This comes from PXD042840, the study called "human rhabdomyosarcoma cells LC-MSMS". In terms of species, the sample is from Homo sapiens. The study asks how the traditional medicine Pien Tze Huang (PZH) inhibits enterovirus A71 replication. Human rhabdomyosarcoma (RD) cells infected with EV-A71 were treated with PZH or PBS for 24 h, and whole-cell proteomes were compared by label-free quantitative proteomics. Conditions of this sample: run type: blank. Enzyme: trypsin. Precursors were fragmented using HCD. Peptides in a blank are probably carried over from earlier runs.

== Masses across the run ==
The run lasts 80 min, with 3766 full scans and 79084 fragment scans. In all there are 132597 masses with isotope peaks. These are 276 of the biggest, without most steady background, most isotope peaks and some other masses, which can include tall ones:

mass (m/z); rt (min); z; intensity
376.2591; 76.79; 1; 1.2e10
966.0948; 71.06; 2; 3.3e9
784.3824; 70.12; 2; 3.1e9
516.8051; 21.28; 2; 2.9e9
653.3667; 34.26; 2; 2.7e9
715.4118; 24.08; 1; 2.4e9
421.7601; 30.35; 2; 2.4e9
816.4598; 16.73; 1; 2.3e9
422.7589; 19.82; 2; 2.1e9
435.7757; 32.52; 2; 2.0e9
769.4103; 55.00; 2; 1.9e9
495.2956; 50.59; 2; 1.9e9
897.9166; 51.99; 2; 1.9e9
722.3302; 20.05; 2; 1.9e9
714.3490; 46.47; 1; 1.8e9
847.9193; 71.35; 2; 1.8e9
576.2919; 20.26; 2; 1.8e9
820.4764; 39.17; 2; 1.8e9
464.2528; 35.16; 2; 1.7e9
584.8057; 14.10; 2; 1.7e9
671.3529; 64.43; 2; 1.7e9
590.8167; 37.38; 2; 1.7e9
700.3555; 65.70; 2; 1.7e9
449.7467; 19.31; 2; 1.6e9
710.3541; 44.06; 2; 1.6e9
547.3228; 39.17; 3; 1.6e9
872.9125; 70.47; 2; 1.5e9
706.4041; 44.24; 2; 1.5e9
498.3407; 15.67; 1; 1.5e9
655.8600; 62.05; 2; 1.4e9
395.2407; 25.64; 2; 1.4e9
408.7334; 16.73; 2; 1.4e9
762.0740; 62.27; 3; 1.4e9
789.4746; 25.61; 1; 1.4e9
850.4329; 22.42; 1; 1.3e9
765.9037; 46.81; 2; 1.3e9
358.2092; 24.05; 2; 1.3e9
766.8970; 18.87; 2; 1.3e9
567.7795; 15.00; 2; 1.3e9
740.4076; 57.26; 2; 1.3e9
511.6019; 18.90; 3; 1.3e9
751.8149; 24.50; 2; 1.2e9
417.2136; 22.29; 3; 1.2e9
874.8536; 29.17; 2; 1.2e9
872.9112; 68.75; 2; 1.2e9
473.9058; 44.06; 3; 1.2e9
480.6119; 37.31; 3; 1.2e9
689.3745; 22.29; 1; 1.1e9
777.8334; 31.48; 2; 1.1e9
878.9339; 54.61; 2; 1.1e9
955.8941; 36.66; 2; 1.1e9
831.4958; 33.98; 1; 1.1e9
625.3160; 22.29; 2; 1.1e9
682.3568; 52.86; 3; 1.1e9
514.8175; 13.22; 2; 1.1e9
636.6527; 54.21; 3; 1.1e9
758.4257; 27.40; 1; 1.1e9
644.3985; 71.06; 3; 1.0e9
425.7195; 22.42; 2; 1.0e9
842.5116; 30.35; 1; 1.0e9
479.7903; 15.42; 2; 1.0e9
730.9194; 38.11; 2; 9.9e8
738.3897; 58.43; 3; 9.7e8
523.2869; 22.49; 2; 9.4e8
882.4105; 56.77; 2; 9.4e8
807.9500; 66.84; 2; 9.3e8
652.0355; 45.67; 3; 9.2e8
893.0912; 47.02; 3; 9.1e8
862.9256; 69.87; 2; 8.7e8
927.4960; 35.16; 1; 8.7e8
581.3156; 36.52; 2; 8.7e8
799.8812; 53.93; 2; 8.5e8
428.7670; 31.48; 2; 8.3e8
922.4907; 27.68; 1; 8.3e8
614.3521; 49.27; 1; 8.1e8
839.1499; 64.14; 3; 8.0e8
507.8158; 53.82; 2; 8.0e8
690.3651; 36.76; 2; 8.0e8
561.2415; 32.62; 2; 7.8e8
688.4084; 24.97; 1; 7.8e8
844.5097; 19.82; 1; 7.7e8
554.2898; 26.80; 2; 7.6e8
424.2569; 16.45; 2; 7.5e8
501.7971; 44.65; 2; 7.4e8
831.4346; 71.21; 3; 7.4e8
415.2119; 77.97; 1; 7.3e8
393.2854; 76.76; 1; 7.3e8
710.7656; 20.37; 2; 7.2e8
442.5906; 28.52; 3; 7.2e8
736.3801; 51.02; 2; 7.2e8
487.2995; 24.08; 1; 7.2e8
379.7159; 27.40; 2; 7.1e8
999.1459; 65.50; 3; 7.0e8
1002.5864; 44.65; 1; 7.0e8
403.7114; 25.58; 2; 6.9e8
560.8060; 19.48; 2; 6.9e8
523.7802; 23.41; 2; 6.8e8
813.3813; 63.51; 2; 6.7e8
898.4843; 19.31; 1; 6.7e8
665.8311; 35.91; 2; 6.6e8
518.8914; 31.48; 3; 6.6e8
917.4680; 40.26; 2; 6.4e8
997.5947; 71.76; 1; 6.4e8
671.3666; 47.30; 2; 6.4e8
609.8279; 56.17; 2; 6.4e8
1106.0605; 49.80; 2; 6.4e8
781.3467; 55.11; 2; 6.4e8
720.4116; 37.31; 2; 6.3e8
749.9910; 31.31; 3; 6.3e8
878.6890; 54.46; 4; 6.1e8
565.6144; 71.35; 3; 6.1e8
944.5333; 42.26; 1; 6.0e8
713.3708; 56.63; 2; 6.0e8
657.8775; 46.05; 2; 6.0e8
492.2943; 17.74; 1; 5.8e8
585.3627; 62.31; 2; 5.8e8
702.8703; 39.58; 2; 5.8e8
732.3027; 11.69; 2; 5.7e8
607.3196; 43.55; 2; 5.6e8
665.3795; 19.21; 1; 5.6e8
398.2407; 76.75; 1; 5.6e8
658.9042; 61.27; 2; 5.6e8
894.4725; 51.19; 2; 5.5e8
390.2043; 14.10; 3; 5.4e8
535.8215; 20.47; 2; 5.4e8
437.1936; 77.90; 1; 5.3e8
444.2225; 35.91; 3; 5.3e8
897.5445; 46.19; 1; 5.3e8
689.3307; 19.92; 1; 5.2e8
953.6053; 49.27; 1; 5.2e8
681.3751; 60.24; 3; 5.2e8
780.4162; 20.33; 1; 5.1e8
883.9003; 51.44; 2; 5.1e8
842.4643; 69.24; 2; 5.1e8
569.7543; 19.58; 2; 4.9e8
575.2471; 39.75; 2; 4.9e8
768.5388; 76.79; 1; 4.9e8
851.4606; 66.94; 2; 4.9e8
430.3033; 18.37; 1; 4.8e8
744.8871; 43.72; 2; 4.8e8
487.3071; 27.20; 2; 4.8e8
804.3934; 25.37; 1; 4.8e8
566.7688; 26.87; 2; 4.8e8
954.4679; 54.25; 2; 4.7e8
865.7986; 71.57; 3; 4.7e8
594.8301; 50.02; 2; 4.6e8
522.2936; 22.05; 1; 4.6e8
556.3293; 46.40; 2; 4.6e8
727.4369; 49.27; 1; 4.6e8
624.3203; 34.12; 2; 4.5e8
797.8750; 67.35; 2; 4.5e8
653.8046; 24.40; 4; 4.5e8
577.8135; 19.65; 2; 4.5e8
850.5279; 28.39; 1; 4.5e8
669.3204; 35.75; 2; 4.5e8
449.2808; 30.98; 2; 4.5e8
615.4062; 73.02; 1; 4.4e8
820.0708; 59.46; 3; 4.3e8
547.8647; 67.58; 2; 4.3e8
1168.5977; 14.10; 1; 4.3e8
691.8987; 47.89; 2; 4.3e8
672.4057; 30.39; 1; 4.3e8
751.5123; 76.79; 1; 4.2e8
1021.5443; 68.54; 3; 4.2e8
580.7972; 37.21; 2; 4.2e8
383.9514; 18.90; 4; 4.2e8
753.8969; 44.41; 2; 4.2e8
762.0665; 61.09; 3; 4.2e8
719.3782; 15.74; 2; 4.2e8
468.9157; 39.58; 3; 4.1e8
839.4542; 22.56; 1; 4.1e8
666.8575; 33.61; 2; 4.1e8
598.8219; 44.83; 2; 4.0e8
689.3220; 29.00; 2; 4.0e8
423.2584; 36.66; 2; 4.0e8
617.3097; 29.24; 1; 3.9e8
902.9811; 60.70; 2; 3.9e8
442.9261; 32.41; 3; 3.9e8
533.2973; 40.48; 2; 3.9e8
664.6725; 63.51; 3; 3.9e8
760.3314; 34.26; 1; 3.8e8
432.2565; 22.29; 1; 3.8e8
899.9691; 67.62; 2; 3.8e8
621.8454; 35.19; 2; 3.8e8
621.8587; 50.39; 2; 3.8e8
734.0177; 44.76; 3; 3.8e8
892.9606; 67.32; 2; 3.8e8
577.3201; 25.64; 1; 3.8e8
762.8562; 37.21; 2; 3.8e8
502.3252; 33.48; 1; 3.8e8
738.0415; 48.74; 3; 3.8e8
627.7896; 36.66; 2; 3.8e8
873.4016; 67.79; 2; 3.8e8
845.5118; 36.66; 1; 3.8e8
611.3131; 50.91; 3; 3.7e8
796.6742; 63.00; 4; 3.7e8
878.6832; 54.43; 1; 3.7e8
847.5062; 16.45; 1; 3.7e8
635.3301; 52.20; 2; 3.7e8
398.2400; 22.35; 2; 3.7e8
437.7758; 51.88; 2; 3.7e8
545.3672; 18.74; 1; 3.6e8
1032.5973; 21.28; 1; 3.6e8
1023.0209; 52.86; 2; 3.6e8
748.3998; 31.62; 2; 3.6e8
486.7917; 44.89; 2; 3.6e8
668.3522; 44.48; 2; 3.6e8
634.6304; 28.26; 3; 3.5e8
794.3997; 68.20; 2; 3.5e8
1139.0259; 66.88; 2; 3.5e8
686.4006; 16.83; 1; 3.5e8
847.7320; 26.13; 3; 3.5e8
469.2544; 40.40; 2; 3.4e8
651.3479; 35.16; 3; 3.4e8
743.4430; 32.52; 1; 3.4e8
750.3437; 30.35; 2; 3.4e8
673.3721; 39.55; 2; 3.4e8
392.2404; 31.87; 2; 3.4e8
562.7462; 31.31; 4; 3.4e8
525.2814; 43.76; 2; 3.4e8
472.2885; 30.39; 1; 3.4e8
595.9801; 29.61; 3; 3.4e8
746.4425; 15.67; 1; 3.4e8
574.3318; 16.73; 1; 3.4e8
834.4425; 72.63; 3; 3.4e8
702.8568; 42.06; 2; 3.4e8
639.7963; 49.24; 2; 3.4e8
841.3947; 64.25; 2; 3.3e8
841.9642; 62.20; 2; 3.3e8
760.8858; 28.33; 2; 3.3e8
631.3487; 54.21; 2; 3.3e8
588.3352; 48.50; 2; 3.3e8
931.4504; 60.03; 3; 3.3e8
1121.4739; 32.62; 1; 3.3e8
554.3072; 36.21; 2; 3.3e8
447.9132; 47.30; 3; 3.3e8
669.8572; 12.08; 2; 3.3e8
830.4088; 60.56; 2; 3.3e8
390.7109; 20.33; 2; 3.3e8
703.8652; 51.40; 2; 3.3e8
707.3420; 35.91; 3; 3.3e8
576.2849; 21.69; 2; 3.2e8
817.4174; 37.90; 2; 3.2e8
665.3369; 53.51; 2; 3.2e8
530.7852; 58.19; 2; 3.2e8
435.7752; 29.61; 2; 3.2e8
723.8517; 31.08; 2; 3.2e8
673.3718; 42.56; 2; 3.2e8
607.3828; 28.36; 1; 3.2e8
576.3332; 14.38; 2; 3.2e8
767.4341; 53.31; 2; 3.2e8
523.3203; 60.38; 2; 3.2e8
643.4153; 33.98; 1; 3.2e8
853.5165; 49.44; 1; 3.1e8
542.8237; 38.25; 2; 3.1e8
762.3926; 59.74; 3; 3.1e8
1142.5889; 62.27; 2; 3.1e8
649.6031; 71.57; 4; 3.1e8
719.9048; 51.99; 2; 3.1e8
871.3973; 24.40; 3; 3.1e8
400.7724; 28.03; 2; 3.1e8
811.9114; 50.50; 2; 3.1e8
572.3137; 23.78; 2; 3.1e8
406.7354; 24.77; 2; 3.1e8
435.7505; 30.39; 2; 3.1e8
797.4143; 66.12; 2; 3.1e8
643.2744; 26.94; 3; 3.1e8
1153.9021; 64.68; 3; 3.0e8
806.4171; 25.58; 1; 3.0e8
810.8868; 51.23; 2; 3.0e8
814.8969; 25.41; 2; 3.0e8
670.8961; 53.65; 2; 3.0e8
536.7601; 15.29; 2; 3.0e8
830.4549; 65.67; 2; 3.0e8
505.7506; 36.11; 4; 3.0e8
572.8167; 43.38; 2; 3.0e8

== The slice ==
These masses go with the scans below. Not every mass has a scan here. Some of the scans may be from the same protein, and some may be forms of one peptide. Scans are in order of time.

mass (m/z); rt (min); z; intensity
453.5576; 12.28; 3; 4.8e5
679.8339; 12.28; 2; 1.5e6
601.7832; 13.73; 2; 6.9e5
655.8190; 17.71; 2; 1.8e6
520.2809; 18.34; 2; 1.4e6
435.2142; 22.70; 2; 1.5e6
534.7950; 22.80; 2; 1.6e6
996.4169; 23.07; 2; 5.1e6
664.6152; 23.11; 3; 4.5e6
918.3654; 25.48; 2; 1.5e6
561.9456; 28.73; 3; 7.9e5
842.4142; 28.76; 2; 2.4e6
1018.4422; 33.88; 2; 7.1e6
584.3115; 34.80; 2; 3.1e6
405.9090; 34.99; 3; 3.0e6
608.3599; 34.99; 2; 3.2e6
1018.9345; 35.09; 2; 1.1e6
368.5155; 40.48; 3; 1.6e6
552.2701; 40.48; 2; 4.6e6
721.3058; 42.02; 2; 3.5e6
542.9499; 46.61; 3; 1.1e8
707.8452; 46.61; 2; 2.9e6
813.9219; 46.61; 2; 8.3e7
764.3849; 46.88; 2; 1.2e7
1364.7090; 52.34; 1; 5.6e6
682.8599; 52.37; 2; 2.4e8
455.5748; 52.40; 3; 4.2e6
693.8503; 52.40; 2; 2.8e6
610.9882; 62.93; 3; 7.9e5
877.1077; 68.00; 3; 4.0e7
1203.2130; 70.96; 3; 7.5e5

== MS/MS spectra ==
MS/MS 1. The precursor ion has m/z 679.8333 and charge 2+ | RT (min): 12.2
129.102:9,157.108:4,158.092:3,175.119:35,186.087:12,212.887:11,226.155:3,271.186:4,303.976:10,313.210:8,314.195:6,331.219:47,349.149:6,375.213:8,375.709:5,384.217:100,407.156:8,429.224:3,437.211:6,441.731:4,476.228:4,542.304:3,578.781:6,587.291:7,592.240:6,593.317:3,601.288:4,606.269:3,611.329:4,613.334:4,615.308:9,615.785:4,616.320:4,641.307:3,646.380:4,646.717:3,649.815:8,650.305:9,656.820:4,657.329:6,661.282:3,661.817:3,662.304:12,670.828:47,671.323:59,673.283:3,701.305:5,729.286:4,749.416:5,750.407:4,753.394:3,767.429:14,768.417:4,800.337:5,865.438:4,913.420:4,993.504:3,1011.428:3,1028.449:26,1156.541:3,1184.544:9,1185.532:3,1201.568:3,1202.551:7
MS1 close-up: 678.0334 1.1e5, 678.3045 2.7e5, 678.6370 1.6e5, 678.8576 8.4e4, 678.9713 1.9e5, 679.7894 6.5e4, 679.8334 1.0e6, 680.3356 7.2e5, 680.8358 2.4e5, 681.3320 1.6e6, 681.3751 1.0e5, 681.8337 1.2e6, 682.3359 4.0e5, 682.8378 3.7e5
ID: GQYQDHAIDRR [0.99]
From: Scaffold attachment factor B2 (SAFB2, Q14151)
Peak annotations: {"384.217": "y6^2", "671.323": "precursor-NH3^2", "670.828": "precursor-H2O^2", "331.219": "y2", "175.119": "y1", "1028.449": "b9", "767.429": "y6", "186.087": "b2", "1184.544": "b10", "375.213": "y6-H2O^2", "407.156": "internal YQD", "313.210": "y2-H2O", "587.291": "y9^2", "314.195": "y2-NH3", "592.240": "b5", "578.781": "y9-NH3^2", "349.149": "b3", "437.211": "internal DHAI", "701.305": "a6", "800.337": "b7", "749.416": "y6-H2O", "375.709": "y6-NH3^2", "729.286": "b6", "865.438": "y7-NH3", "157.108": "y1-H2O", "913.420": "b8", "750.407": "y6-NH3", "613.334": "y5-NH3", "441.731": "y7^2", "1011.428": "b9-NH3", "1156.541": "y9-NH3", "429.224": "y3-NH3", "542.304": "y4-NH3", "158.092": "a2"}

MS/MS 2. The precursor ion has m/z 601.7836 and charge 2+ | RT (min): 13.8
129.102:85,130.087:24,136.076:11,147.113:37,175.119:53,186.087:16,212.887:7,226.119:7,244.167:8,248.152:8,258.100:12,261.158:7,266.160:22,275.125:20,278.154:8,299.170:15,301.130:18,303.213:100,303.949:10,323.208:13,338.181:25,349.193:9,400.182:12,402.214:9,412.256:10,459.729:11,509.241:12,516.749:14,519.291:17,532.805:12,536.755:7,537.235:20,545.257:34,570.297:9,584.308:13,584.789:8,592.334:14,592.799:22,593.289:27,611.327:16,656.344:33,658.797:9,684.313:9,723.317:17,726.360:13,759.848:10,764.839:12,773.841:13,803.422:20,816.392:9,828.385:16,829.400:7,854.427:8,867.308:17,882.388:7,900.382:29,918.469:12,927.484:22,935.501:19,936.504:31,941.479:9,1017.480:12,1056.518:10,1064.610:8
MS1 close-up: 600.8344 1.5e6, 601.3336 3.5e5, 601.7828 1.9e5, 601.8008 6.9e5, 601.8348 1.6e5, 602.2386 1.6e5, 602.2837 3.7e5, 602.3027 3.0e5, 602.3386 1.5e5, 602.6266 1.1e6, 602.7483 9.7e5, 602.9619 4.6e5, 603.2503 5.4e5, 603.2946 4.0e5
Compared with scan 1, the neutral mass is about 156.10 Da lighter. Recurring here: that scan's b2 and y1. Shifted by that mass, divided by the ion's charge: scan 1's y6 to 611.327 (y5 here), y9^2 to 509.241 (y8^2 here).
ID: GQYQDHAIDR [0.90]
From: Scaffold attachment factor B2 (SAFB2, Q14151)
Peak annotations: {"175.119": "y1", "611.327": "y5", "186.087": "b2", "726.360": "y6", "509.241": "y8^2", "1017.480": "y8", "136.076": "immonium Y", "854.427": "y7"}

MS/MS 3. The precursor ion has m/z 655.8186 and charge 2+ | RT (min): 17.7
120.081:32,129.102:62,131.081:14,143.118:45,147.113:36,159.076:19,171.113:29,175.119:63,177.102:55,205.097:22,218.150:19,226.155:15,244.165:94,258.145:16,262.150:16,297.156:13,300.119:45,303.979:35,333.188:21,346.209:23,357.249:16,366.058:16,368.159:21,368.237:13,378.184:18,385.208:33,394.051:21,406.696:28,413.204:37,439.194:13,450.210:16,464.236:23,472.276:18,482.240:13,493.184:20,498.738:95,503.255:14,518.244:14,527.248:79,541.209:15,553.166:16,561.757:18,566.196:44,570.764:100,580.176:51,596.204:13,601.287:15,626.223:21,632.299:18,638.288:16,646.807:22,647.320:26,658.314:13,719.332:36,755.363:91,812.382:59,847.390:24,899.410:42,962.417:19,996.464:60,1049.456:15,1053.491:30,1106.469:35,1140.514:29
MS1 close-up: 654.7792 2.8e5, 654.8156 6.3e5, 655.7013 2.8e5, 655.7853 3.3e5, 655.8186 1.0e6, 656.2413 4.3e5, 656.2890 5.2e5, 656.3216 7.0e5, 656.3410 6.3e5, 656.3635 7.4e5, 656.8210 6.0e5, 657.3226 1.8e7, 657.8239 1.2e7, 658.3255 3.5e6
ID: GLSGPSGPGHMASR [0.99]
From: Scaffold attachment factor B2 (SAFB2, Q14151)
Peak annotations: {"570.764": "y12^2", "498.738": "y10^2", "755.363": "y7", "527.248": "y11^2", "175.119": "y1", "996.464": "y10", "812.382": "y8", "143.118": "a2", "899.410": "y9", "1053.491": "y11", "171.113": "b2", "1140.514": "y12", "406.696": "y8^2", "646.807": "precursor-H2O^2", "333.188": "y3", "159.076": "internal AS", "378.184": "y7^2", "561.757": "y12-H2O^2", "258.145": "b3", "450.210": "y9^2", "262.150": "y2", "601.287": "y5", "518.244": "y11-H2O^2", "131.081": "internal AS-CO", "297.156": "b4-H2O", "658.314": "y6"}

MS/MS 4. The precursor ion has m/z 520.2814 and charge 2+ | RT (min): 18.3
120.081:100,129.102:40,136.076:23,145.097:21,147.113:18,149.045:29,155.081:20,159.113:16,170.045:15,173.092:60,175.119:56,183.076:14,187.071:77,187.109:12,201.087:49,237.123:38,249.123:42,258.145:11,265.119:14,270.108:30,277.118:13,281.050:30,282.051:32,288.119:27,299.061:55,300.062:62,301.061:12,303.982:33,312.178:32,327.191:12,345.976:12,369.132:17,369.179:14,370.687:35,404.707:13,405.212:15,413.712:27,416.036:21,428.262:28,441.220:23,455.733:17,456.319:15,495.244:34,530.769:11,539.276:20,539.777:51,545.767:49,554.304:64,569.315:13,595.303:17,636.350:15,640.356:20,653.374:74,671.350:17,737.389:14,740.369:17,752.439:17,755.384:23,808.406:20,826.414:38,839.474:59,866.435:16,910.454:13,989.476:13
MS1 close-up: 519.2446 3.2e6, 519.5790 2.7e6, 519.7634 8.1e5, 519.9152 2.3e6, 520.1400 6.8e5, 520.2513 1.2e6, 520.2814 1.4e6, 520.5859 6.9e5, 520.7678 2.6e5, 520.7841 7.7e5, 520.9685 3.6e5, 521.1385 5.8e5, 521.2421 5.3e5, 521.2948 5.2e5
ID: AESVVLEHR [0.99]
From: Chitinase domain-containing protein 1 (CHID1, Q9BWS9)
Peak annotations: {"653.374": "y5", "554.304": "y4", "173.092": "a2", "839.474": "y7", "175.119": "y1", "201.087": "b2", "312.178": "y2", "270.108": "b3-H2O", "288.119": "b3", "441.220": "y3", "752.439": "y6", "636.350": "y5-NH3", "369.179": "b4-H2O", "183.076": "b2-H2O", "327.191": "y5^2"}

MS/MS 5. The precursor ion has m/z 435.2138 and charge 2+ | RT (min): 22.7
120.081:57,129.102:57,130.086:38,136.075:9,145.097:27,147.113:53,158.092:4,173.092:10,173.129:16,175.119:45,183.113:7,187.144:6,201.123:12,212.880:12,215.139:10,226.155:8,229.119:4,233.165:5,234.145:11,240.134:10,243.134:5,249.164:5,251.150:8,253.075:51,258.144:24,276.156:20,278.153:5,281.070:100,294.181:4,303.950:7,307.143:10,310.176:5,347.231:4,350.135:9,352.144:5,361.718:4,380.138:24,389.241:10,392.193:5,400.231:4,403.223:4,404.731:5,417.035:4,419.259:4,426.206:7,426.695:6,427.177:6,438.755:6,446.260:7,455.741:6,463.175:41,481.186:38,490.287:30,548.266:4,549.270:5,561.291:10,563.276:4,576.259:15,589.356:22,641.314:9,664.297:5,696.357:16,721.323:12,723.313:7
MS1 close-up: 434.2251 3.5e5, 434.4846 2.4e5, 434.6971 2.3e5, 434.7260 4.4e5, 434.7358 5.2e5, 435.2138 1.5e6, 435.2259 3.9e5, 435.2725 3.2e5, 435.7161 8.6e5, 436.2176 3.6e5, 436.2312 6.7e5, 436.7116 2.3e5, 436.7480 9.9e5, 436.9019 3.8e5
ID: C[Pyro-carbamidomethyl]HVTIEK [0.75]
From: E3 ubiquitin-protein ligase ARIH1 (ARIH1, Q9Y4X5), if the peptide is right
Peak annotations: {"281.070": "b2", "129.102": "y1-H2O", "147.113": "y1", "253.075": "a2", "463.175": "b4-H2O", "130.086": "y1-NH3", "481.186": "b4", "490.287": "y4", "380.138": "b3", "258.144": "y2-H2O", "589.356": "y5", "276.156": "y2", "173.129": "internal VT-CO", "576.259": "b5-H2O", "201.123": "internal VT", "215.139": "internal TI", "389.241": "y3", "183.113": "internal VT-H2O", "426.206": "precursor-H2O^2", "723.313": "b6", "187.144": "internal TI-CO", "352.144": "a3", "243.134": "internal IE"}

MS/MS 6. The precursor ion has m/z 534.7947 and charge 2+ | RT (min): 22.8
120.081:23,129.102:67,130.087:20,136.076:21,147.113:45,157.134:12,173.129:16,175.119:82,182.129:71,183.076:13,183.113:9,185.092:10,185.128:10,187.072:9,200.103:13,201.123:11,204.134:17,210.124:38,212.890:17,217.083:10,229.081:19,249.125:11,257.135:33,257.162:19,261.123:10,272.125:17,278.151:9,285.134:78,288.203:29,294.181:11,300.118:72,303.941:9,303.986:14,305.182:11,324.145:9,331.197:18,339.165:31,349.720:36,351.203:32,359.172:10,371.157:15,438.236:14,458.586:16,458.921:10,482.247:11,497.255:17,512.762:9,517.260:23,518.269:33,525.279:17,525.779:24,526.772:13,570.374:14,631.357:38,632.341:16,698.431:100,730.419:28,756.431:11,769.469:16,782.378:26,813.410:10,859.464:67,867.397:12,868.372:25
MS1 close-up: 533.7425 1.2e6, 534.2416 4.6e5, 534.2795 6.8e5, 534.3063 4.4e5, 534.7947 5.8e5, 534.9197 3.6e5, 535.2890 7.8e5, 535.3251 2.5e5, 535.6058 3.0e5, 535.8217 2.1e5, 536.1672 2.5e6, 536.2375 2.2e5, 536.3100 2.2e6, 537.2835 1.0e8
ID: [Acetyl]-ADAAPQLGKR [0.90]
From: m7GpppX diphosphatase (DCPS, Q96C86)
Peak annotations: {"698.431": "y6", "175.119": "y1", "300.118": "b3", "349.720": "y6^2", "229.081": "b2", "272.125": "a3", "769.469": "y7", "371.157": "b4"}

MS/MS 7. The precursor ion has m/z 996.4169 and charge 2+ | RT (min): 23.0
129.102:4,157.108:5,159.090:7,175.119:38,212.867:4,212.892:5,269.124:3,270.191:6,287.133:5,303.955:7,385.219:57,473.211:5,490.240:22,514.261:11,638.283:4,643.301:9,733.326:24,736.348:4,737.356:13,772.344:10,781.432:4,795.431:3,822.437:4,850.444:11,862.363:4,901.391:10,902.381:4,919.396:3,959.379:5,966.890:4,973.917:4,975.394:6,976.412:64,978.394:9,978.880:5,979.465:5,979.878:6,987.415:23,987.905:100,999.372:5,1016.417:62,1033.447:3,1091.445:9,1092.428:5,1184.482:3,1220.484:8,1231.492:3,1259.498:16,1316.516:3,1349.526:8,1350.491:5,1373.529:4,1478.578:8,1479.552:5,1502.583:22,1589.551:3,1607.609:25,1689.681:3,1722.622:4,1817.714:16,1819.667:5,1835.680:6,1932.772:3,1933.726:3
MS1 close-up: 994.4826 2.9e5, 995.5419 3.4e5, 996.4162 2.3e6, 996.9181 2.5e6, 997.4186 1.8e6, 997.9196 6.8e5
ID: RLDEEEEDNEGGEWER [0.99]
From: Eukaryotic translation initiation factor 3 subunit C (EIF3C, Q99613)
Peak annotations: {"987.905": "precursor-NH3^2", "976.412": "y8", "1016.417": "b8", "385.219": "b3", "175.119": "y1", "1607.609": "y13", "733.326": "y6", "987.415": "precursor-H2O^2", "490.240": "y3", "1502.583": "b13", "1817.714": "b15", "1259.498": "b10", "514.261": "b4", "901.391": "b7", "772.344": "b6", "643.301": "b5", "1091.445": "y9", "1478.578": "y12", "1349.526": "y11", "1220.484": "y10", "159.090": "immonium W", "270.191": "b2", "157.108": "y1-H2O", "473.211": "y3-NH3", "287.133": "y2-NH3", "999.372": "b8-NH3", "959.379": "y8-NH3", "862.363": "y7", "1373.529": "b12", "1722.622": "y14", "1316.516": "b11"}

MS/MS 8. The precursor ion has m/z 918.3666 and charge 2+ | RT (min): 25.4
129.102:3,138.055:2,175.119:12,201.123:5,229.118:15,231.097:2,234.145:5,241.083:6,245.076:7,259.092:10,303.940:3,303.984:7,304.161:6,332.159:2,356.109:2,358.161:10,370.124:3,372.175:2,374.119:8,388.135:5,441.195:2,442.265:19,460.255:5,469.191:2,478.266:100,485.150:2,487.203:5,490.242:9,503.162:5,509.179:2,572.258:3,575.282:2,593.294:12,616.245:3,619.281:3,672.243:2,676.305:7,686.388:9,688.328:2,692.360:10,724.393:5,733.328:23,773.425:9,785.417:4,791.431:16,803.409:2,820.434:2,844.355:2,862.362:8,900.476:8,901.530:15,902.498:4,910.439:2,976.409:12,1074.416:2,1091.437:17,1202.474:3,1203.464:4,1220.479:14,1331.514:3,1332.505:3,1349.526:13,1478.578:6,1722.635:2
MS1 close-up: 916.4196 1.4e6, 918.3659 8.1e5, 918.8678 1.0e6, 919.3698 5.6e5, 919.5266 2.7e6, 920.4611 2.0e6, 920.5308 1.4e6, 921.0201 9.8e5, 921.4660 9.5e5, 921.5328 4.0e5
Compared with scan 7, the neutral mass is about 156.10 Da lighter. Shared peaks include that scan's y6, y7, y8, y9, y10, y11, y12 and y14. Shifted by that mass: that scan's b3 to 229.118 (b2 here), b4 to 358.161 (b3 here), b5 to 487.203 (b4 here), b6 to 616.245 (b5 here).
ID: LDEEEEDNEGGEWER [0.99]
From: Eukaryotic translation initiation factor 3 subunit C (EIF3C, Q99613)
Peak annotations: {"733.328": "y6", "1091.437": "y9", "229.118": "b2", "1220.479": "y10", "1349.526": "y11", "175.119": "y1", "976.409": "y8", "358.161": "b3", "490.242": "y3", "862.362": "y7", "374.119": "internal DEE", "676.305": "y5", "304.161": "y2", "1478.578": "y12", "201.123": "a2", "503.162": "internal DEEE", "487.203": "b4", "388.135": "internal EEE", "1203.464": "y10-NH3", "370.124": "internal EEE-H2O", "1332.505": "y11-NH3", "1202.474": "y10-H2O", "616.245": "b5", "619.281": "y4", "1331.514": "y11-H2O", "356.109": "internal DEE-H2O", "1722.635": "y14", "469.191": "b4-H2O", "1074.416": "y9-NH3", "844.355": "y7-H2O"}

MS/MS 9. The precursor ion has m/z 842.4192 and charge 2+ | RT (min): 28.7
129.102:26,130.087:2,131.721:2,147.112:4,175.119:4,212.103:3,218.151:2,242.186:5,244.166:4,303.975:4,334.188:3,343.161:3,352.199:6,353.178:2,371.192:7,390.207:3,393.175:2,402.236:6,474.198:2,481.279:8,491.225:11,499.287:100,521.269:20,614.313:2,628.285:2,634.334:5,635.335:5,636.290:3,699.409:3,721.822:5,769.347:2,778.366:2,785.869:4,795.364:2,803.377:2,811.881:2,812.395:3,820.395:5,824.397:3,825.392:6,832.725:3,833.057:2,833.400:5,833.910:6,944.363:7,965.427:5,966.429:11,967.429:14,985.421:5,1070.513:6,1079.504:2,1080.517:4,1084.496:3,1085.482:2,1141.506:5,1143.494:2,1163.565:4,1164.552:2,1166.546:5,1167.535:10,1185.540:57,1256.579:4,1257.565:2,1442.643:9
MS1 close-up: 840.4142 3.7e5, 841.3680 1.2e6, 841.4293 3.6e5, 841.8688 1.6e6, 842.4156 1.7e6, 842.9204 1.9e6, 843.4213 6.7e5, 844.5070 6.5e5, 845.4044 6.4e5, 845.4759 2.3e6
ID: LKGEATVSFDDPPSAK with a sodium ion in place of a proton (+21.982 Da) (unlocalised) [0.90]
From: RNA-binding protein FUS (FUS, P35637)
Peak annotations: {"499.287": "b5", "1185.540": "b11", "129.102": "y1-H2O", "967.429": "y9-H2O", "1167.535": "b11-H2O", "1442.643": "y14", "481.279": "b5-H2O", "833.910": "precursor-NH3^2", "402.236": "y4", "1070.513": "b10", "242.186": "b2", "721.822": "y14^2", "985.421": "y9", "833.400": "precursor-H2O^2", "1256.579": "y12", "785.869": "y15^2", "147.112": "y1", "1084.496": "y10", "699.409": "b7", "218.151": "y2", "614.313": "y6", "130.087": "y1-NH3", "769.347": "b15^2"}

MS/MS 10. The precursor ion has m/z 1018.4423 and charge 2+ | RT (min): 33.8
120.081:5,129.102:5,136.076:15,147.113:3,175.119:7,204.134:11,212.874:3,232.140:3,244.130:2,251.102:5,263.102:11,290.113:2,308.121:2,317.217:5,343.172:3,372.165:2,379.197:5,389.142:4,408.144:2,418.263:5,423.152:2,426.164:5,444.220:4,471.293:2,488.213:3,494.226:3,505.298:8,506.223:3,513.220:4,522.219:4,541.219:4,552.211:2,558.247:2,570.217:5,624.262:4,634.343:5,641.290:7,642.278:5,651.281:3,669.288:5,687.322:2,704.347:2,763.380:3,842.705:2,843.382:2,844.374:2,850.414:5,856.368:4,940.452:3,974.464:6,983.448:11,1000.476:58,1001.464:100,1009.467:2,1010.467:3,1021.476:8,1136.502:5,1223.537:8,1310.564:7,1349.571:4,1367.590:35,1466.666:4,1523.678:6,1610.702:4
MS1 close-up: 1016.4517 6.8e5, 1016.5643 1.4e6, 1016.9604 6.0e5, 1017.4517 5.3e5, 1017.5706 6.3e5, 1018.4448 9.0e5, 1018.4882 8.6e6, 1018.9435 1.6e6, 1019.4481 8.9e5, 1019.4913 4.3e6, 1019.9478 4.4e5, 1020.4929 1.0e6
ID: FDYSGVGSSDGNSEESTLGK [0.99]
From: Palmitoyl-protein thioesterase ABHD10, mitochondrial (ABHD10, Q9NUJ1)
Peak annotations: {"1367.590": "y14", "136.076": "immonium Y", "204.134": "y2", "263.102": "b2", "1223.537": "y12", "1021.476": "y10", "505.298": "y5", "1310.564": "y13", "641.290": "a6", "1523.678": "y16", "634.343": "y6", "1136.502": "y11", "317.217": "y3", "570.217": "b5", "120.081": "immonium F", "426.164": "b3", "669.288": "b6", "129.102": "y1-H2O", "850.414": "y8", "418.263": "y4", "1349.571": "y14-H2O", "1466.666": "y15", "1610.702": "y17", "763.380": "y7", "147.113": "y1", "651.281": "b6-H2O", "308.121": "internal YSG", "244.130": "internal SGV", "552.211": "b5-H2O", "423.152": "internal DYSG", "290.113": "internal YSG-H2O"}

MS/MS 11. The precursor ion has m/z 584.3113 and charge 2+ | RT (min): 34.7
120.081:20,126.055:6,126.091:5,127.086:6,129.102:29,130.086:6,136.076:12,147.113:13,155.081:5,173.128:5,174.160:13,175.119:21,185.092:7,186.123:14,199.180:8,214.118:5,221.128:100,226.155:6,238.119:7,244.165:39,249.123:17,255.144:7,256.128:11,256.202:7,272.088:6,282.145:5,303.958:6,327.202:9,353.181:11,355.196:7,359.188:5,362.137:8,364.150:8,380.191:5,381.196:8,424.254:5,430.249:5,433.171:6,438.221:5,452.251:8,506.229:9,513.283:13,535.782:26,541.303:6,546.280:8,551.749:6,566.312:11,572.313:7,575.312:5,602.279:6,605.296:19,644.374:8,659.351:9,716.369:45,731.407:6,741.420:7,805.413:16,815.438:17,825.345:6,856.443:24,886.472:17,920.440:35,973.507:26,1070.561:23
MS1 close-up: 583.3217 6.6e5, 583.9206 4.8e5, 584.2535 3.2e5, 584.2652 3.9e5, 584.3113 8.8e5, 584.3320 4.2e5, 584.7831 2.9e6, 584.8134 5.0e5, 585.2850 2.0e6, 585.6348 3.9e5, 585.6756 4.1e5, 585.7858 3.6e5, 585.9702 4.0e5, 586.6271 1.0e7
ID: PPSAVGSSAAAPR [0.99]
From: Coiled-coil-helix-coiled-coil-helix domain-containing protein 2 (CHCHD2, Q9Y6H1) (or a close relative)
Peak annotations: {"716.369": "y8", "535.782": "y12^2", "973.507": "y11", "1070.561": "y12", "175.119": "y1", "815.438": "y9", "886.472": "y10", "353.181": "b4", "256.128": "internal PSA", "659.351": "y7", "452.251": "b5", "238.119": "internal PSA-H2O", "255.144": "y2-NH3", "572.313": "y6", "355.196": "internal PSAV", "282.145": "b3", "214.118": "internal AAA", "424.254": "a5"}

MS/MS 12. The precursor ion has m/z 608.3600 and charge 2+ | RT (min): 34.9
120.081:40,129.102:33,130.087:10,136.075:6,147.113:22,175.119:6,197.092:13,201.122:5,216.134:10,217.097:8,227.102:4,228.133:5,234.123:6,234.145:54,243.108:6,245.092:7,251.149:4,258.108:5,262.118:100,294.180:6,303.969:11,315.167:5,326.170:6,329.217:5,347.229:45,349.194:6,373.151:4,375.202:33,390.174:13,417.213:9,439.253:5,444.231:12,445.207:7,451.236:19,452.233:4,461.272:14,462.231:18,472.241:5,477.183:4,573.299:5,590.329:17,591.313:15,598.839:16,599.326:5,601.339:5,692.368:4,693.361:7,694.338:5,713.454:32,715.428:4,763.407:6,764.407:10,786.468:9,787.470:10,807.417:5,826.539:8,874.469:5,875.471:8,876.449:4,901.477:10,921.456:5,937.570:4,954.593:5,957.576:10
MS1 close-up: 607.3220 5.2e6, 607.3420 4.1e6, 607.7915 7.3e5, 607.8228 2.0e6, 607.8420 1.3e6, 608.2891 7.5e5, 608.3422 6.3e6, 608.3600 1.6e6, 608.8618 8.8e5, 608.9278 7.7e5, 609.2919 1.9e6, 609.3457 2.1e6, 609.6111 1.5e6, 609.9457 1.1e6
ID: FNQLPVELKK [0.90]
From: Palmitoyl-protein thioesterase ABHD10, mitochondrial (ABHD10, Q9NUJ1)
Peak annotations: {"262.118": "b2", "120.081": "immonium F", "129.102": "y1-H2O", "713.454": "y6", "147.113": "y1", "390.174": "b3", "130.087": "y1-NH3", "826.539": "y7", "245.092": "b2-NH3", "234.123": "a2", "326.170": "internal PVE", "954.593": "y8", "439.253": "internal LPVE", "373.151": "b3-NH3", "937.570": "y8-NH3"}

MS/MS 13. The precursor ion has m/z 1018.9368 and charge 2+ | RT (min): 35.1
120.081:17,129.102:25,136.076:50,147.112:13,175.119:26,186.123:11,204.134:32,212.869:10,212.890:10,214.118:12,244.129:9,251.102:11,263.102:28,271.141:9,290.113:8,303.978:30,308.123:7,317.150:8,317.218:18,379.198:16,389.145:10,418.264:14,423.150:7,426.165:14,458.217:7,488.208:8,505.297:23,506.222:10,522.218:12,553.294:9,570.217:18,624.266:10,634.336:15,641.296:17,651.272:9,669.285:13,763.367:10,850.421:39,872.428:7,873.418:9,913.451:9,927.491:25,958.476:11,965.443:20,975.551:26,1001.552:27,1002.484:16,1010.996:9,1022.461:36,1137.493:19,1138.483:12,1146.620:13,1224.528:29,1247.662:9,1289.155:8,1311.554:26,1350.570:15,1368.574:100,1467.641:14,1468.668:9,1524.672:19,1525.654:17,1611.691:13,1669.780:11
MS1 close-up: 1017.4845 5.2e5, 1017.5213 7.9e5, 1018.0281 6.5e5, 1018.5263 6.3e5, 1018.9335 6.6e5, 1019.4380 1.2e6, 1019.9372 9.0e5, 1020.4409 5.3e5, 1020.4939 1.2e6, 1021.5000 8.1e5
Against scan 10, this peptide measures about 0.99 Da heavier. Recurring here: that scan's b6, y1, y2, y3, y4, y5, y6 and y8. Shifted by that mass: scan 10's y10 to 1022.461, y11 to 1137.493, y12 to 1224.528, y13 to 1311.554, y14 to 1368.574.
ID: FDYSGVGSSDGN[Deamidated]SEESTLGK [0.98]
From: Palmitoyl-protein thioesterase ABHD10, mitochondrial (ABHD10, Q9NUJ1)
Peak annotations: {"1368.574": "y14", "136.076": "immonium Y", "850.421": "y8", "1022.461": "y10", "204.134": "y2", "1224.528": "y12", "263.102": "b2", "1311.554": "y13", "129.102": "y1-H2O", "505.297": "y5", "965.443": "y9", "1524.672": "y16", "1137.493": "y11", "317.218": "y3", "570.217": "b5", "641.296": "a6", "120.081": "immonium F", "1350.570": "y14-H2O", "634.336": "y6", "1467.641": "y15", "418.264": "y4", "426.165": "b3", "147.112": "y1", "669.285": "b6", "1611.691": "y17", "214.118": "internal GVG", "251.102": "internal YS", "186.123": "y2-H2O", "244.129": "internal SGV", "651.272": "b6-H2O", "290.113": "internal YSG-H2O", "308.123": "internal YSG", "423.150": "internal DYSG"}

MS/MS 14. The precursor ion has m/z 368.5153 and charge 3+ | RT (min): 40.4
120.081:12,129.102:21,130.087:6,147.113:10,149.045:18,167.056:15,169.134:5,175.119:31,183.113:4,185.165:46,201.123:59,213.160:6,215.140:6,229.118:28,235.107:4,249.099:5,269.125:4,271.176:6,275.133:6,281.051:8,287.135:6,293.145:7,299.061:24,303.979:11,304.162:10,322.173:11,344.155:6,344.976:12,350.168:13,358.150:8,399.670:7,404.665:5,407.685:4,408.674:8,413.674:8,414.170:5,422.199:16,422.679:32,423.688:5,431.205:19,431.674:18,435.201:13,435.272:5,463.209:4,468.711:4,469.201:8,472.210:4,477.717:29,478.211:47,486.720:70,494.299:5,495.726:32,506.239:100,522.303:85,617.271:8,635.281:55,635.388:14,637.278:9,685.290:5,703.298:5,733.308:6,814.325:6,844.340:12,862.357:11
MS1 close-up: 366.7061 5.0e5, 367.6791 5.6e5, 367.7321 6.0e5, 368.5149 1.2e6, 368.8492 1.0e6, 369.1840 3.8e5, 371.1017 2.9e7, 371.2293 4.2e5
ID: YAMMFAELK [0.85]
From: E3 ubiquitin-protein ligase HUWE1 (HUWE1, Q7Z6Z7)
Peak annotations: {"129.102": "y1-H2O", "120.081": "immonium F", "844.340": "b7", "147.113": "y1", "130.087": "y1-NH3", "235.107": "b2"}

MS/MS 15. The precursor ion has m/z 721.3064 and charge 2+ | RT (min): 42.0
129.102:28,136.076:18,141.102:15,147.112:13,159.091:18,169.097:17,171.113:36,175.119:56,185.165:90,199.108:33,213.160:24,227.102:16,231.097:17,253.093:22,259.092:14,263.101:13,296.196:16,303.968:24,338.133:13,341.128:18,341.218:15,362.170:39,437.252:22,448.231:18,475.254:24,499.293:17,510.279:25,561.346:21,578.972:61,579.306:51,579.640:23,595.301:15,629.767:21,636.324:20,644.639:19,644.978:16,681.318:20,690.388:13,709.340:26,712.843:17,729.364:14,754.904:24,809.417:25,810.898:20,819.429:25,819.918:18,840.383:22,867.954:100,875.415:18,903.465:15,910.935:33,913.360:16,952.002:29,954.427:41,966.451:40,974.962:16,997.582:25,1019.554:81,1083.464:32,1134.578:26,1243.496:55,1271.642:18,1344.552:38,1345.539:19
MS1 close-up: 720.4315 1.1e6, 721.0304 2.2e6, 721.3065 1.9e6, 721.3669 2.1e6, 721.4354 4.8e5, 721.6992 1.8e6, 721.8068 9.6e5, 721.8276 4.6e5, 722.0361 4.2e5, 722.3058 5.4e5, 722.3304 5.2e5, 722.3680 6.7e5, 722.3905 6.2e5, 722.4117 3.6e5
ID: PTC[Carbamidomethyl]ENMNFSWR [0.99]
From: RNA-binding protein FUS (FUS, P35637)
Peak annotations: {"175.119": "y1", "1243.496": "y9", "954.427": "y7", "1344.552": "y10", "171.113": "a2", "199.108": "b2", "1083.464": "y8", "709.340": "y5", "840.383": "y6", "341.128": "b3-H2O", "448.231": "y3", "159.091": "immonium W", "595.301": "y4"}

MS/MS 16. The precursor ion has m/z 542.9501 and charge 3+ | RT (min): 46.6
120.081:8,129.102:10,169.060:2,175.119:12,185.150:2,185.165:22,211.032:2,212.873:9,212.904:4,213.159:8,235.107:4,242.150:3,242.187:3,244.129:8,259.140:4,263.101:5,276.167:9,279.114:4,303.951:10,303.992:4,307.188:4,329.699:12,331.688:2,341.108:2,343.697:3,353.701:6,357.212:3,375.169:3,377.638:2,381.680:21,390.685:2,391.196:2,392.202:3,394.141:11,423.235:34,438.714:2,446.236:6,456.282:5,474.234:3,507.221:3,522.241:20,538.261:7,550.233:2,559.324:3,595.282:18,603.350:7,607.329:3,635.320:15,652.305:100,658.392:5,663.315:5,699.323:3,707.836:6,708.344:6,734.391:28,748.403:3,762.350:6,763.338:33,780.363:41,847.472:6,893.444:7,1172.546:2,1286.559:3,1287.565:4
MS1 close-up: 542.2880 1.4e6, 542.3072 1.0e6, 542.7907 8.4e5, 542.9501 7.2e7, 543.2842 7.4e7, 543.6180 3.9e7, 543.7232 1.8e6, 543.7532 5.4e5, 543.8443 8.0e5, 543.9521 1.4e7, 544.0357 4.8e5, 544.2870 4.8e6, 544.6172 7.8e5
ID: VIKDFMIQGGDFTR [0.99]
From: Peptidyl-prolyl cis-trans isomerase B (PPIB, P23284)
Peak annotations: {"652.305": "y6", "780.363": "y7", "423.235": "y3", "763.338": "y7-NH3", "734.391": "b6", "185.165": "a2", "381.680": "y7-H2O^2", "522.241": "internal KDFM", "595.282": "y5", "175.119": "y1", "394.141": "internal DFM", "276.167": "y2", "120.081": "immonium F", "213.159": "b2", "244.129": "internal KD", "538.261": "y4", "893.444": "y8", "603.350": "b5", "762.350": "y7-H2O", "847.472": "b7", "707.836": "y12^2", "456.282": "b4", "263.101": "internal DF", "235.107": "internal DF-CO", "259.140": "y2-NH3", "279.114": "internal FM", "699.323": "y12-NH3^2", "242.187": "internal IK", "392.202": "internal FMI", "357.212": "internal IKD", "242.150": "internal IQ", "390.685": "y7^2", "391.196": "internal KDF", "438.714": "y8-NH3^2"}

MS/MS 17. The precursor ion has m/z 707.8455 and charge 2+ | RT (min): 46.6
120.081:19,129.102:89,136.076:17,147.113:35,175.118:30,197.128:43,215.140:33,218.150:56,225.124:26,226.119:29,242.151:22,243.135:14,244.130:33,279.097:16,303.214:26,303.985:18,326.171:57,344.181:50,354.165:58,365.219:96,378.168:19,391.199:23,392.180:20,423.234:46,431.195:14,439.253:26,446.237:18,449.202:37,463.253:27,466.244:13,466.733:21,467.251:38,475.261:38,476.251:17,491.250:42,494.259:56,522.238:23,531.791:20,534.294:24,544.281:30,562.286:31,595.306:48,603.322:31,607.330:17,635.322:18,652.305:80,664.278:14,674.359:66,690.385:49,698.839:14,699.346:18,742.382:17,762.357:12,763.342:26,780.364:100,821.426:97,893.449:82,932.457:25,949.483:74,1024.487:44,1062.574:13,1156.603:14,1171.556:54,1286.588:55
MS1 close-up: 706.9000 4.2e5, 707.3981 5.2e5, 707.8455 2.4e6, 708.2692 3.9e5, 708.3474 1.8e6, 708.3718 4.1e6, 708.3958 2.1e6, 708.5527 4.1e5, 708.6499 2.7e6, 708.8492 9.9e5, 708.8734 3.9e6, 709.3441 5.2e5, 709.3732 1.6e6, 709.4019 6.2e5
Against scan 16, the neutral mass is about 212.15 Da lighter. The two peak together, so the shorter may have broken off the longer in the ion source. Shared peaks include scan 16's y1, y3, y6, y7 and y8. Shifted by that mass: that scan's b4 to 244.130 (b2 here), b5 to 391.199 (b3 here), b6 to 522.238 (b4 here), b7 to 635.322 (b5 here).
ID: KDFMIQGGDFTR [0.99]
From: Peptidyl-prolyl cis-trans isomerase B (PPIB, P23284)
Peak annotations: {"780.364": "y7", "893.449": "y8", "652.305": "y6", "1286.588": "y11", "1171.556": "y10", "423.234": "y3", "1024.487": "y9", "244.130": "b2", "175.118": "y1", "226.119": "b2-H2O", "763.342": "y7-NH3", "522.238": "b4", "391.199": "b3", "120.081": "immonium F", "699.346": "precursor-H2O^2 iso1", "635.322": "b5", "607.330": "a5", "698.839": "precursor-H2O^2", "762.357": "y7-H2O"}

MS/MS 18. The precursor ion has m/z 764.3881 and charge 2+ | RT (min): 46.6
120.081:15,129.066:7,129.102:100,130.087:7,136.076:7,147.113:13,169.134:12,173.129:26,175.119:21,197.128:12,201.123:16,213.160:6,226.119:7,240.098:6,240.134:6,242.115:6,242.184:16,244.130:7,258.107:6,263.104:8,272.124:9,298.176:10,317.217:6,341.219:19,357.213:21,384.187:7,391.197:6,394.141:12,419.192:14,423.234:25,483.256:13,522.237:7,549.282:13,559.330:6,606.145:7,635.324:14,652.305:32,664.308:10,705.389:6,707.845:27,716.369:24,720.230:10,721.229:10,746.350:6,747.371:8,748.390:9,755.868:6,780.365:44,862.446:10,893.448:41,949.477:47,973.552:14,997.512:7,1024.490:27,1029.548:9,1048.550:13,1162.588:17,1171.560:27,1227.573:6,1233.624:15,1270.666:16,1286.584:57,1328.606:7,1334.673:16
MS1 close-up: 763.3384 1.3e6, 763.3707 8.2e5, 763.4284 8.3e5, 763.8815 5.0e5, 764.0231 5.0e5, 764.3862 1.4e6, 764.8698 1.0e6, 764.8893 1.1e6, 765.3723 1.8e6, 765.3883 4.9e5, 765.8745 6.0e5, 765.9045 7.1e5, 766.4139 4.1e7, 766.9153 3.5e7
Compared with scan 16, this peptide measures about 99.07 Da lighter. Shared peaks include that scan's y1, y3, y6, y7, y8 and y12^2. Moved by the same mass: that scan's b4 to 357.213 (b3 here), b6 to 635.324 (b5 here).
ID: IKDFMIQGGDFTR [0.99]
From: Peptidyl-prolyl cis-trans isomerase B (PPIB, P23284)
Peak annotations: {"1286.584": "y11", "780.365": "y7", "893.448": "y8", "652.305": "y6", "1024.490": "y9", "707.845": "y12^2", "1171.560": "y10", "423.234": "y3", "175.119": "y1", "357.213": "b3", "242.184": "b2", "120.081": "immonium F", "635.324": "b5", "394.141": "internal DFM", "522.237": "internal KDFM", "391.197": "internal KDF", "755.868": "precursor-NH3^2"}

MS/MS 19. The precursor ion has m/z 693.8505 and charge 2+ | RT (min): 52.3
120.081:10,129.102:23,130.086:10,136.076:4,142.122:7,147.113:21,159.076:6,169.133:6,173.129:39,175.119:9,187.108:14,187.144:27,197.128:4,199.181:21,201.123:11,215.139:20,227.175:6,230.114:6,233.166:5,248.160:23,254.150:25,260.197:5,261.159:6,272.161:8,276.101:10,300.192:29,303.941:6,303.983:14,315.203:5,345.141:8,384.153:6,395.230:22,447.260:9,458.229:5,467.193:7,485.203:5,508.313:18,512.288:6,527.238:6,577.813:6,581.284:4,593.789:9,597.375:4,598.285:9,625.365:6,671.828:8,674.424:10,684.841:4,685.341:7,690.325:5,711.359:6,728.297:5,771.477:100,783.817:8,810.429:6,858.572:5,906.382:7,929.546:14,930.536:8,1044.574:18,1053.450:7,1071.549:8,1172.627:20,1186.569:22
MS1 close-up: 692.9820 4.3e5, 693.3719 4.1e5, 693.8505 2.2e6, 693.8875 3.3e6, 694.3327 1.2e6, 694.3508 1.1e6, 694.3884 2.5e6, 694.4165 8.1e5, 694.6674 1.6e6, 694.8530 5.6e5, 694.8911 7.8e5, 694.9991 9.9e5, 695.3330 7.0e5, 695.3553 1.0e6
ID: TVDNFVALATGEK, carrying a sodium ion in place of a proton (+21.982 Da) at an undetermined site [0.90]
From: Peptidyl-prolyl cis-trans isomerase B (PPIB, P23284)
Peak annotations: {"173.129": "a2", "129.102": "y1-H2O", "1186.569": "y11", "147.113": "y1", "201.123": "b2", "130.086": "y1-NH3", "120.081": "immonium F", "593.789": "y11^2", "1071.549": "y10", "685.341": "precursor-NH3^2", "527.238": "y5", "230.114": "internal ATG", "711.359": "y7", "810.429": "y8", "684.841": "precursor-H2O^2"}

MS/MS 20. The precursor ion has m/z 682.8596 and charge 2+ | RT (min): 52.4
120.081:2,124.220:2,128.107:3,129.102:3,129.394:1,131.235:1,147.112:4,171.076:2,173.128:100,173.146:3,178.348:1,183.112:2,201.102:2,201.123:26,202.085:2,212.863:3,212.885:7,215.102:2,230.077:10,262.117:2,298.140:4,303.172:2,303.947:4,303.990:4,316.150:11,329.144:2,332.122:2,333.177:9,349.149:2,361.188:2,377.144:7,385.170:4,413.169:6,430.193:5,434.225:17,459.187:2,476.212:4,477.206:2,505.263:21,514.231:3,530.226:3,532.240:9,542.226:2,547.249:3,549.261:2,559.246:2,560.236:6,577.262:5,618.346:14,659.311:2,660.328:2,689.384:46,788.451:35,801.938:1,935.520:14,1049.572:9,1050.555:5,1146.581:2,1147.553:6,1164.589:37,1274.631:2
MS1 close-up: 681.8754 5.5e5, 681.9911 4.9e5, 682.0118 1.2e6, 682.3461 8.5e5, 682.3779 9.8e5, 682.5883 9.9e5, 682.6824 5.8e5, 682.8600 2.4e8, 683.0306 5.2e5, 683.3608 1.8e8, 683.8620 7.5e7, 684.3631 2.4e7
Relative to scan 19, this peptide measures about 21.98 Da lighter. Shared peaks include that scan's b2 and y1. Shifted by that mass: that scan's y5 to 505.263, y7 to 689.384, y8 to 788.451, y10 to 1049.572, y11 to 1164.589.
ID: TVDNFVALATGEK [0.99]
From: Peptidyl-prolyl cis-trans isomerase B (PPIB, P23284)
Peak annotations: {"173.128": "a2", "689.384": "y7", "1164.589": "y11", "788.451": "y8", "201.123": "b2", "505.263": "y5", "434.225": "y4", "618.346": "y6", "935.520": "y9", "316.150": "b3", "230.077": "internal DN", "1049.572": "y10", "333.177": "y3", "377.144": "internal DNF", "413.169": "b4-NH3", "560.236": "b5-NH3", "1147.553": "y11-NH3", "577.262": "b5", "430.193": "b4", "476.212": "internal VDNF", "298.140": "b3-H2O", "147.112": "y1", "129.102": "y1-H2O", "559.246": "b5-H2O", "1146.581": "y11-H2O", "120.081": "immonium F", "329.144": "internal VDN", "262.117": "internal NF", "361.188": "internal NFV", "183.112": "b2-H2O", "215.102": "internal VD"}

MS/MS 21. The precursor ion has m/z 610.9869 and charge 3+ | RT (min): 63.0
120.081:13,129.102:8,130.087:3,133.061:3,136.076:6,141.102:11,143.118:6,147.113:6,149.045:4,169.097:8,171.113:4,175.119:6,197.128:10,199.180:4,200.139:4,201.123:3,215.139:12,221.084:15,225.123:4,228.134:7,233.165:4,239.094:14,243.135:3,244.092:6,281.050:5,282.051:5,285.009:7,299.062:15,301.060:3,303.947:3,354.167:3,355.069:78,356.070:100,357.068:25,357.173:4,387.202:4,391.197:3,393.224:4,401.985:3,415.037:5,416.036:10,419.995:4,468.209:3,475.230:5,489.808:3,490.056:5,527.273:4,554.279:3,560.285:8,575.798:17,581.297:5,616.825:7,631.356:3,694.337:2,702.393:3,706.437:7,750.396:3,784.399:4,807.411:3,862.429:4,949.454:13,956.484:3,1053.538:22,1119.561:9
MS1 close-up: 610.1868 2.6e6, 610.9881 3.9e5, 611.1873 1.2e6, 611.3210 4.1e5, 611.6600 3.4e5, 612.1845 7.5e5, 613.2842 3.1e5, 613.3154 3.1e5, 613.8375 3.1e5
ID: ELENLIGISC[Carbamidomethyl]ASHFLK [0.99]
From: Centromere protein R (ITGB3BP, Q13352)
Peak annotations: {"949.454": "y8", "120.081": "immonium F", "215.139": "a2", "1119.561": "y10", "129.102": "y1-H2O", "560.285": "y10^2", "616.825": "y11^2", "147.113": "y1", "581.297": "b5-H2O", "475.230": "y8^2", "225.123": "b2-H2O", "862.429": "y7", "702.393": "y6", "468.209": "b4-H2O", "130.087": "y1-NH3", "631.356": "y5", "243.135": "b2", "354.167": "b3-H2O"}

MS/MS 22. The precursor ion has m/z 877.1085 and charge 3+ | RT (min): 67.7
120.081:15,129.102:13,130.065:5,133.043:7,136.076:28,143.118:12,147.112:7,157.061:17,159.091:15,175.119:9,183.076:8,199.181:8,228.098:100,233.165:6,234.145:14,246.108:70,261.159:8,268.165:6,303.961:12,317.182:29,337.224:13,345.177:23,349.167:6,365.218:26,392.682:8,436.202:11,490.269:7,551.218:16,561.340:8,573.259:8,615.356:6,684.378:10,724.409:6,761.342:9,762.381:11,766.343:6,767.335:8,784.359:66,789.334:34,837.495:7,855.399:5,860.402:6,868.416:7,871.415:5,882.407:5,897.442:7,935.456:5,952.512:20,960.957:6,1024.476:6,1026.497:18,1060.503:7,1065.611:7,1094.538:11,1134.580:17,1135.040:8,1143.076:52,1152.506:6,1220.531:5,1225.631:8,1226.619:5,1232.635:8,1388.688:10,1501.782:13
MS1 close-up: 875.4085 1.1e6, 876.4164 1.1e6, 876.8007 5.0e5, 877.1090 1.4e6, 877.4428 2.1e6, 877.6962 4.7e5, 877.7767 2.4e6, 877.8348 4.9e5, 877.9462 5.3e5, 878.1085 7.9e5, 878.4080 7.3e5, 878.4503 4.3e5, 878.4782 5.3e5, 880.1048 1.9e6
ID: SSAVPPGLPVYLDLC[Carbamidomethyl]YIPNHSN[Deamidated]SK [0.98]
From: Microtubule-associated protein 1B (MAP1B, P46821)
Peak annotations: {"228.098": "b3-H2O", "246.108": "b3", "784.359": "y7", "1143.076": "y20^2", "317.182": "a4", "136.076": "immonium Y", "365.218": "internal AVPP", "345.177": "b4", "157.061": "b2-H2O", "551.218": "internal PNHSN[Deamidated]", "234.145": "y2", "129.102": "y1-H2O", "1094.538": "y19^2", "436.202": "y4", "392.682": "y7^2", "573.259": "y5", "767.335": "y7-NH3", "561.340": "internal PPGLPV", "897.442": "y8", "147.112": "y1", "133.043": "immonium C(cam)", "1060.503": "y9", "766.343": "y7-H2O", "349.167": "y3", "960.957": "y16^2", "268.165": "internal AVP", "1220.531": "y10", "871.415": "precursor-NH3^3"}

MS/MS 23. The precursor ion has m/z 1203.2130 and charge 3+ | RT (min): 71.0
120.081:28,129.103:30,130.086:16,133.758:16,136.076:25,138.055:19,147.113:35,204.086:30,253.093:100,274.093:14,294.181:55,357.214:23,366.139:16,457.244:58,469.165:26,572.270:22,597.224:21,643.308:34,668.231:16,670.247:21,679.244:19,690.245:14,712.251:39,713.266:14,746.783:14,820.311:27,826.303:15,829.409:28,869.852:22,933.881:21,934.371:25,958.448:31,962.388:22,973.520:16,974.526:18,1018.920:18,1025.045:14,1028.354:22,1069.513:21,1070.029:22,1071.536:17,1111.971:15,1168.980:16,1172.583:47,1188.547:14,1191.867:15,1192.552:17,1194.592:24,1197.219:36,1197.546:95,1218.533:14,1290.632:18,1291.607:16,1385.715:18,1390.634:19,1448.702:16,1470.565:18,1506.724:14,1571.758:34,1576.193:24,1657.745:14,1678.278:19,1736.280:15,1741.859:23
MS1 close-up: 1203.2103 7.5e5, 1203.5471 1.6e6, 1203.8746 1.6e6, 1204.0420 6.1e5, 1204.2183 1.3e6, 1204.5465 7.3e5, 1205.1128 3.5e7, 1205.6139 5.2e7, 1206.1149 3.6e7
ID: unassigned

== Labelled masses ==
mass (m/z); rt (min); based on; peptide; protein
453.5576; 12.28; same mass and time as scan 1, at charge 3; GQYQDHAIDRR; SAFB2
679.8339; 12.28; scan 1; GQYQDHAIDRR; SAFB2
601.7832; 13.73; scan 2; GQYQDHAIDR; SAFB2
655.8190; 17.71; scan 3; GLSGPSGPGHMASR; SAFB2
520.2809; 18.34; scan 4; AESVVLEHR; CHID1
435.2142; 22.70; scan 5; C[Pyro-carbamidomethyl]HVTIEK (uncertain); ARIH1, if the peptide is right
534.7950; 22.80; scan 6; [Acetyl]-ADAAPQLGKR; DCPS
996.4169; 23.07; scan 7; RLDEEEEDNEGGEWER; EIF3C
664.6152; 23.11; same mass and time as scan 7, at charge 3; RLDEEEEDNEGGEWER; EIF3C
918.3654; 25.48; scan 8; LDEEEEDNEGGEWER; EIF3C
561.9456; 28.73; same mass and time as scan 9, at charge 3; LKGEATVSFDDPPSAK plus a sodium ion in place of a proton (+21.982 Da), site not determined; FUS
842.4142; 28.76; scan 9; LKGEATVSFDDPPSAK with a sodium ion in place of a proton (+21.982 Da) (unlocalised); FUS
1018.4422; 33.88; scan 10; FDYSGVGSSDGNSEESTLGK; ABHD10
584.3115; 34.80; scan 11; PPSAVGSSAAAPR; CHCHD2 (or a close relative)
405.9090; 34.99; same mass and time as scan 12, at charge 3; FNQLPVELKK; ABHD10
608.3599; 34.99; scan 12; FNQLPVELKK; ABHD10
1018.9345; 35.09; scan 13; FDYSGVGSSDGN[Deamidated]SEESTLGK; ABHD10
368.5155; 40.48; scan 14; YAMMFAELK; HUWE1
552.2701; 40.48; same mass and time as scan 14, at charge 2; YAMMFAELK; HUWE1
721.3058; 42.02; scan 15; PTC[Carbamidomethyl]ENMNFSWR; FUS
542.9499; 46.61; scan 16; VIKDFMIQGGDFTR; PPIB
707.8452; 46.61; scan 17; KDFMIQGGDFTR; PPIB
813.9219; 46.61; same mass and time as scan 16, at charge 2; VIKDFMIQGGDFTR; PPIB
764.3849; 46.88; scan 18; IKDFMIQGGDFTR; PPIB
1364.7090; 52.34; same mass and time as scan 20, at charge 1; TVDNFVALATGEK; PPIB
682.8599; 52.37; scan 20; TVDNFVALATGEK; PPIB
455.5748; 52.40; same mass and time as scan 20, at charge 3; TVDNFVALATGEK; PPIB
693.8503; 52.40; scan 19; TVDNFVALATGEK with a sodium ion in place of a proton (+21.982 Da) (unlocalised); PPIB
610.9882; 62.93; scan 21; ELENLIGISC[Carbamidomethyl]ASHFLK; ITGB3BP
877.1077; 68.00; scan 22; SSAVPPGLPVYLDLC[Carbamidomethyl]YIPNHSN[Deamidated]SK; MAP1B
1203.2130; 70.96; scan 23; not assigned; -

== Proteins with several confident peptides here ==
- Scans 1, 2 and 3: 3 peptides of Scaffold attachment factor B2 (SAFB2, Q14151). These scans cover residues 774-784 and 884-897 of its 953 residues.
- Scans 7 and 8: 2 peptides of Eukaryotic translation initiation factor 3 subunit C (EIF3C, Q99613). These scans cover residues 288-303 of its 913 residues.
- Scans 9 and 15: 2 peptides of RNA-binding protein FUS (FUS, P35637). These scans cover residues 333-348 and 431-441 of its 526 residues.
- Scans 10, 12 and 13: 2 peptides of Palmitoyl-protein thioesterase ABHD10, mitochondrial (ABHD10, Q9NUJ1). These scans cover residues 110-129 and 186-195 of its 306 residues.
- Scans 16, 17, 18, 19 and 20: 4 peptides of Peptidyl-prolyl cis-trans isomerase B (PPIB, P23284). These scans cover residues 72-84 and 96-109 of its 216 residues.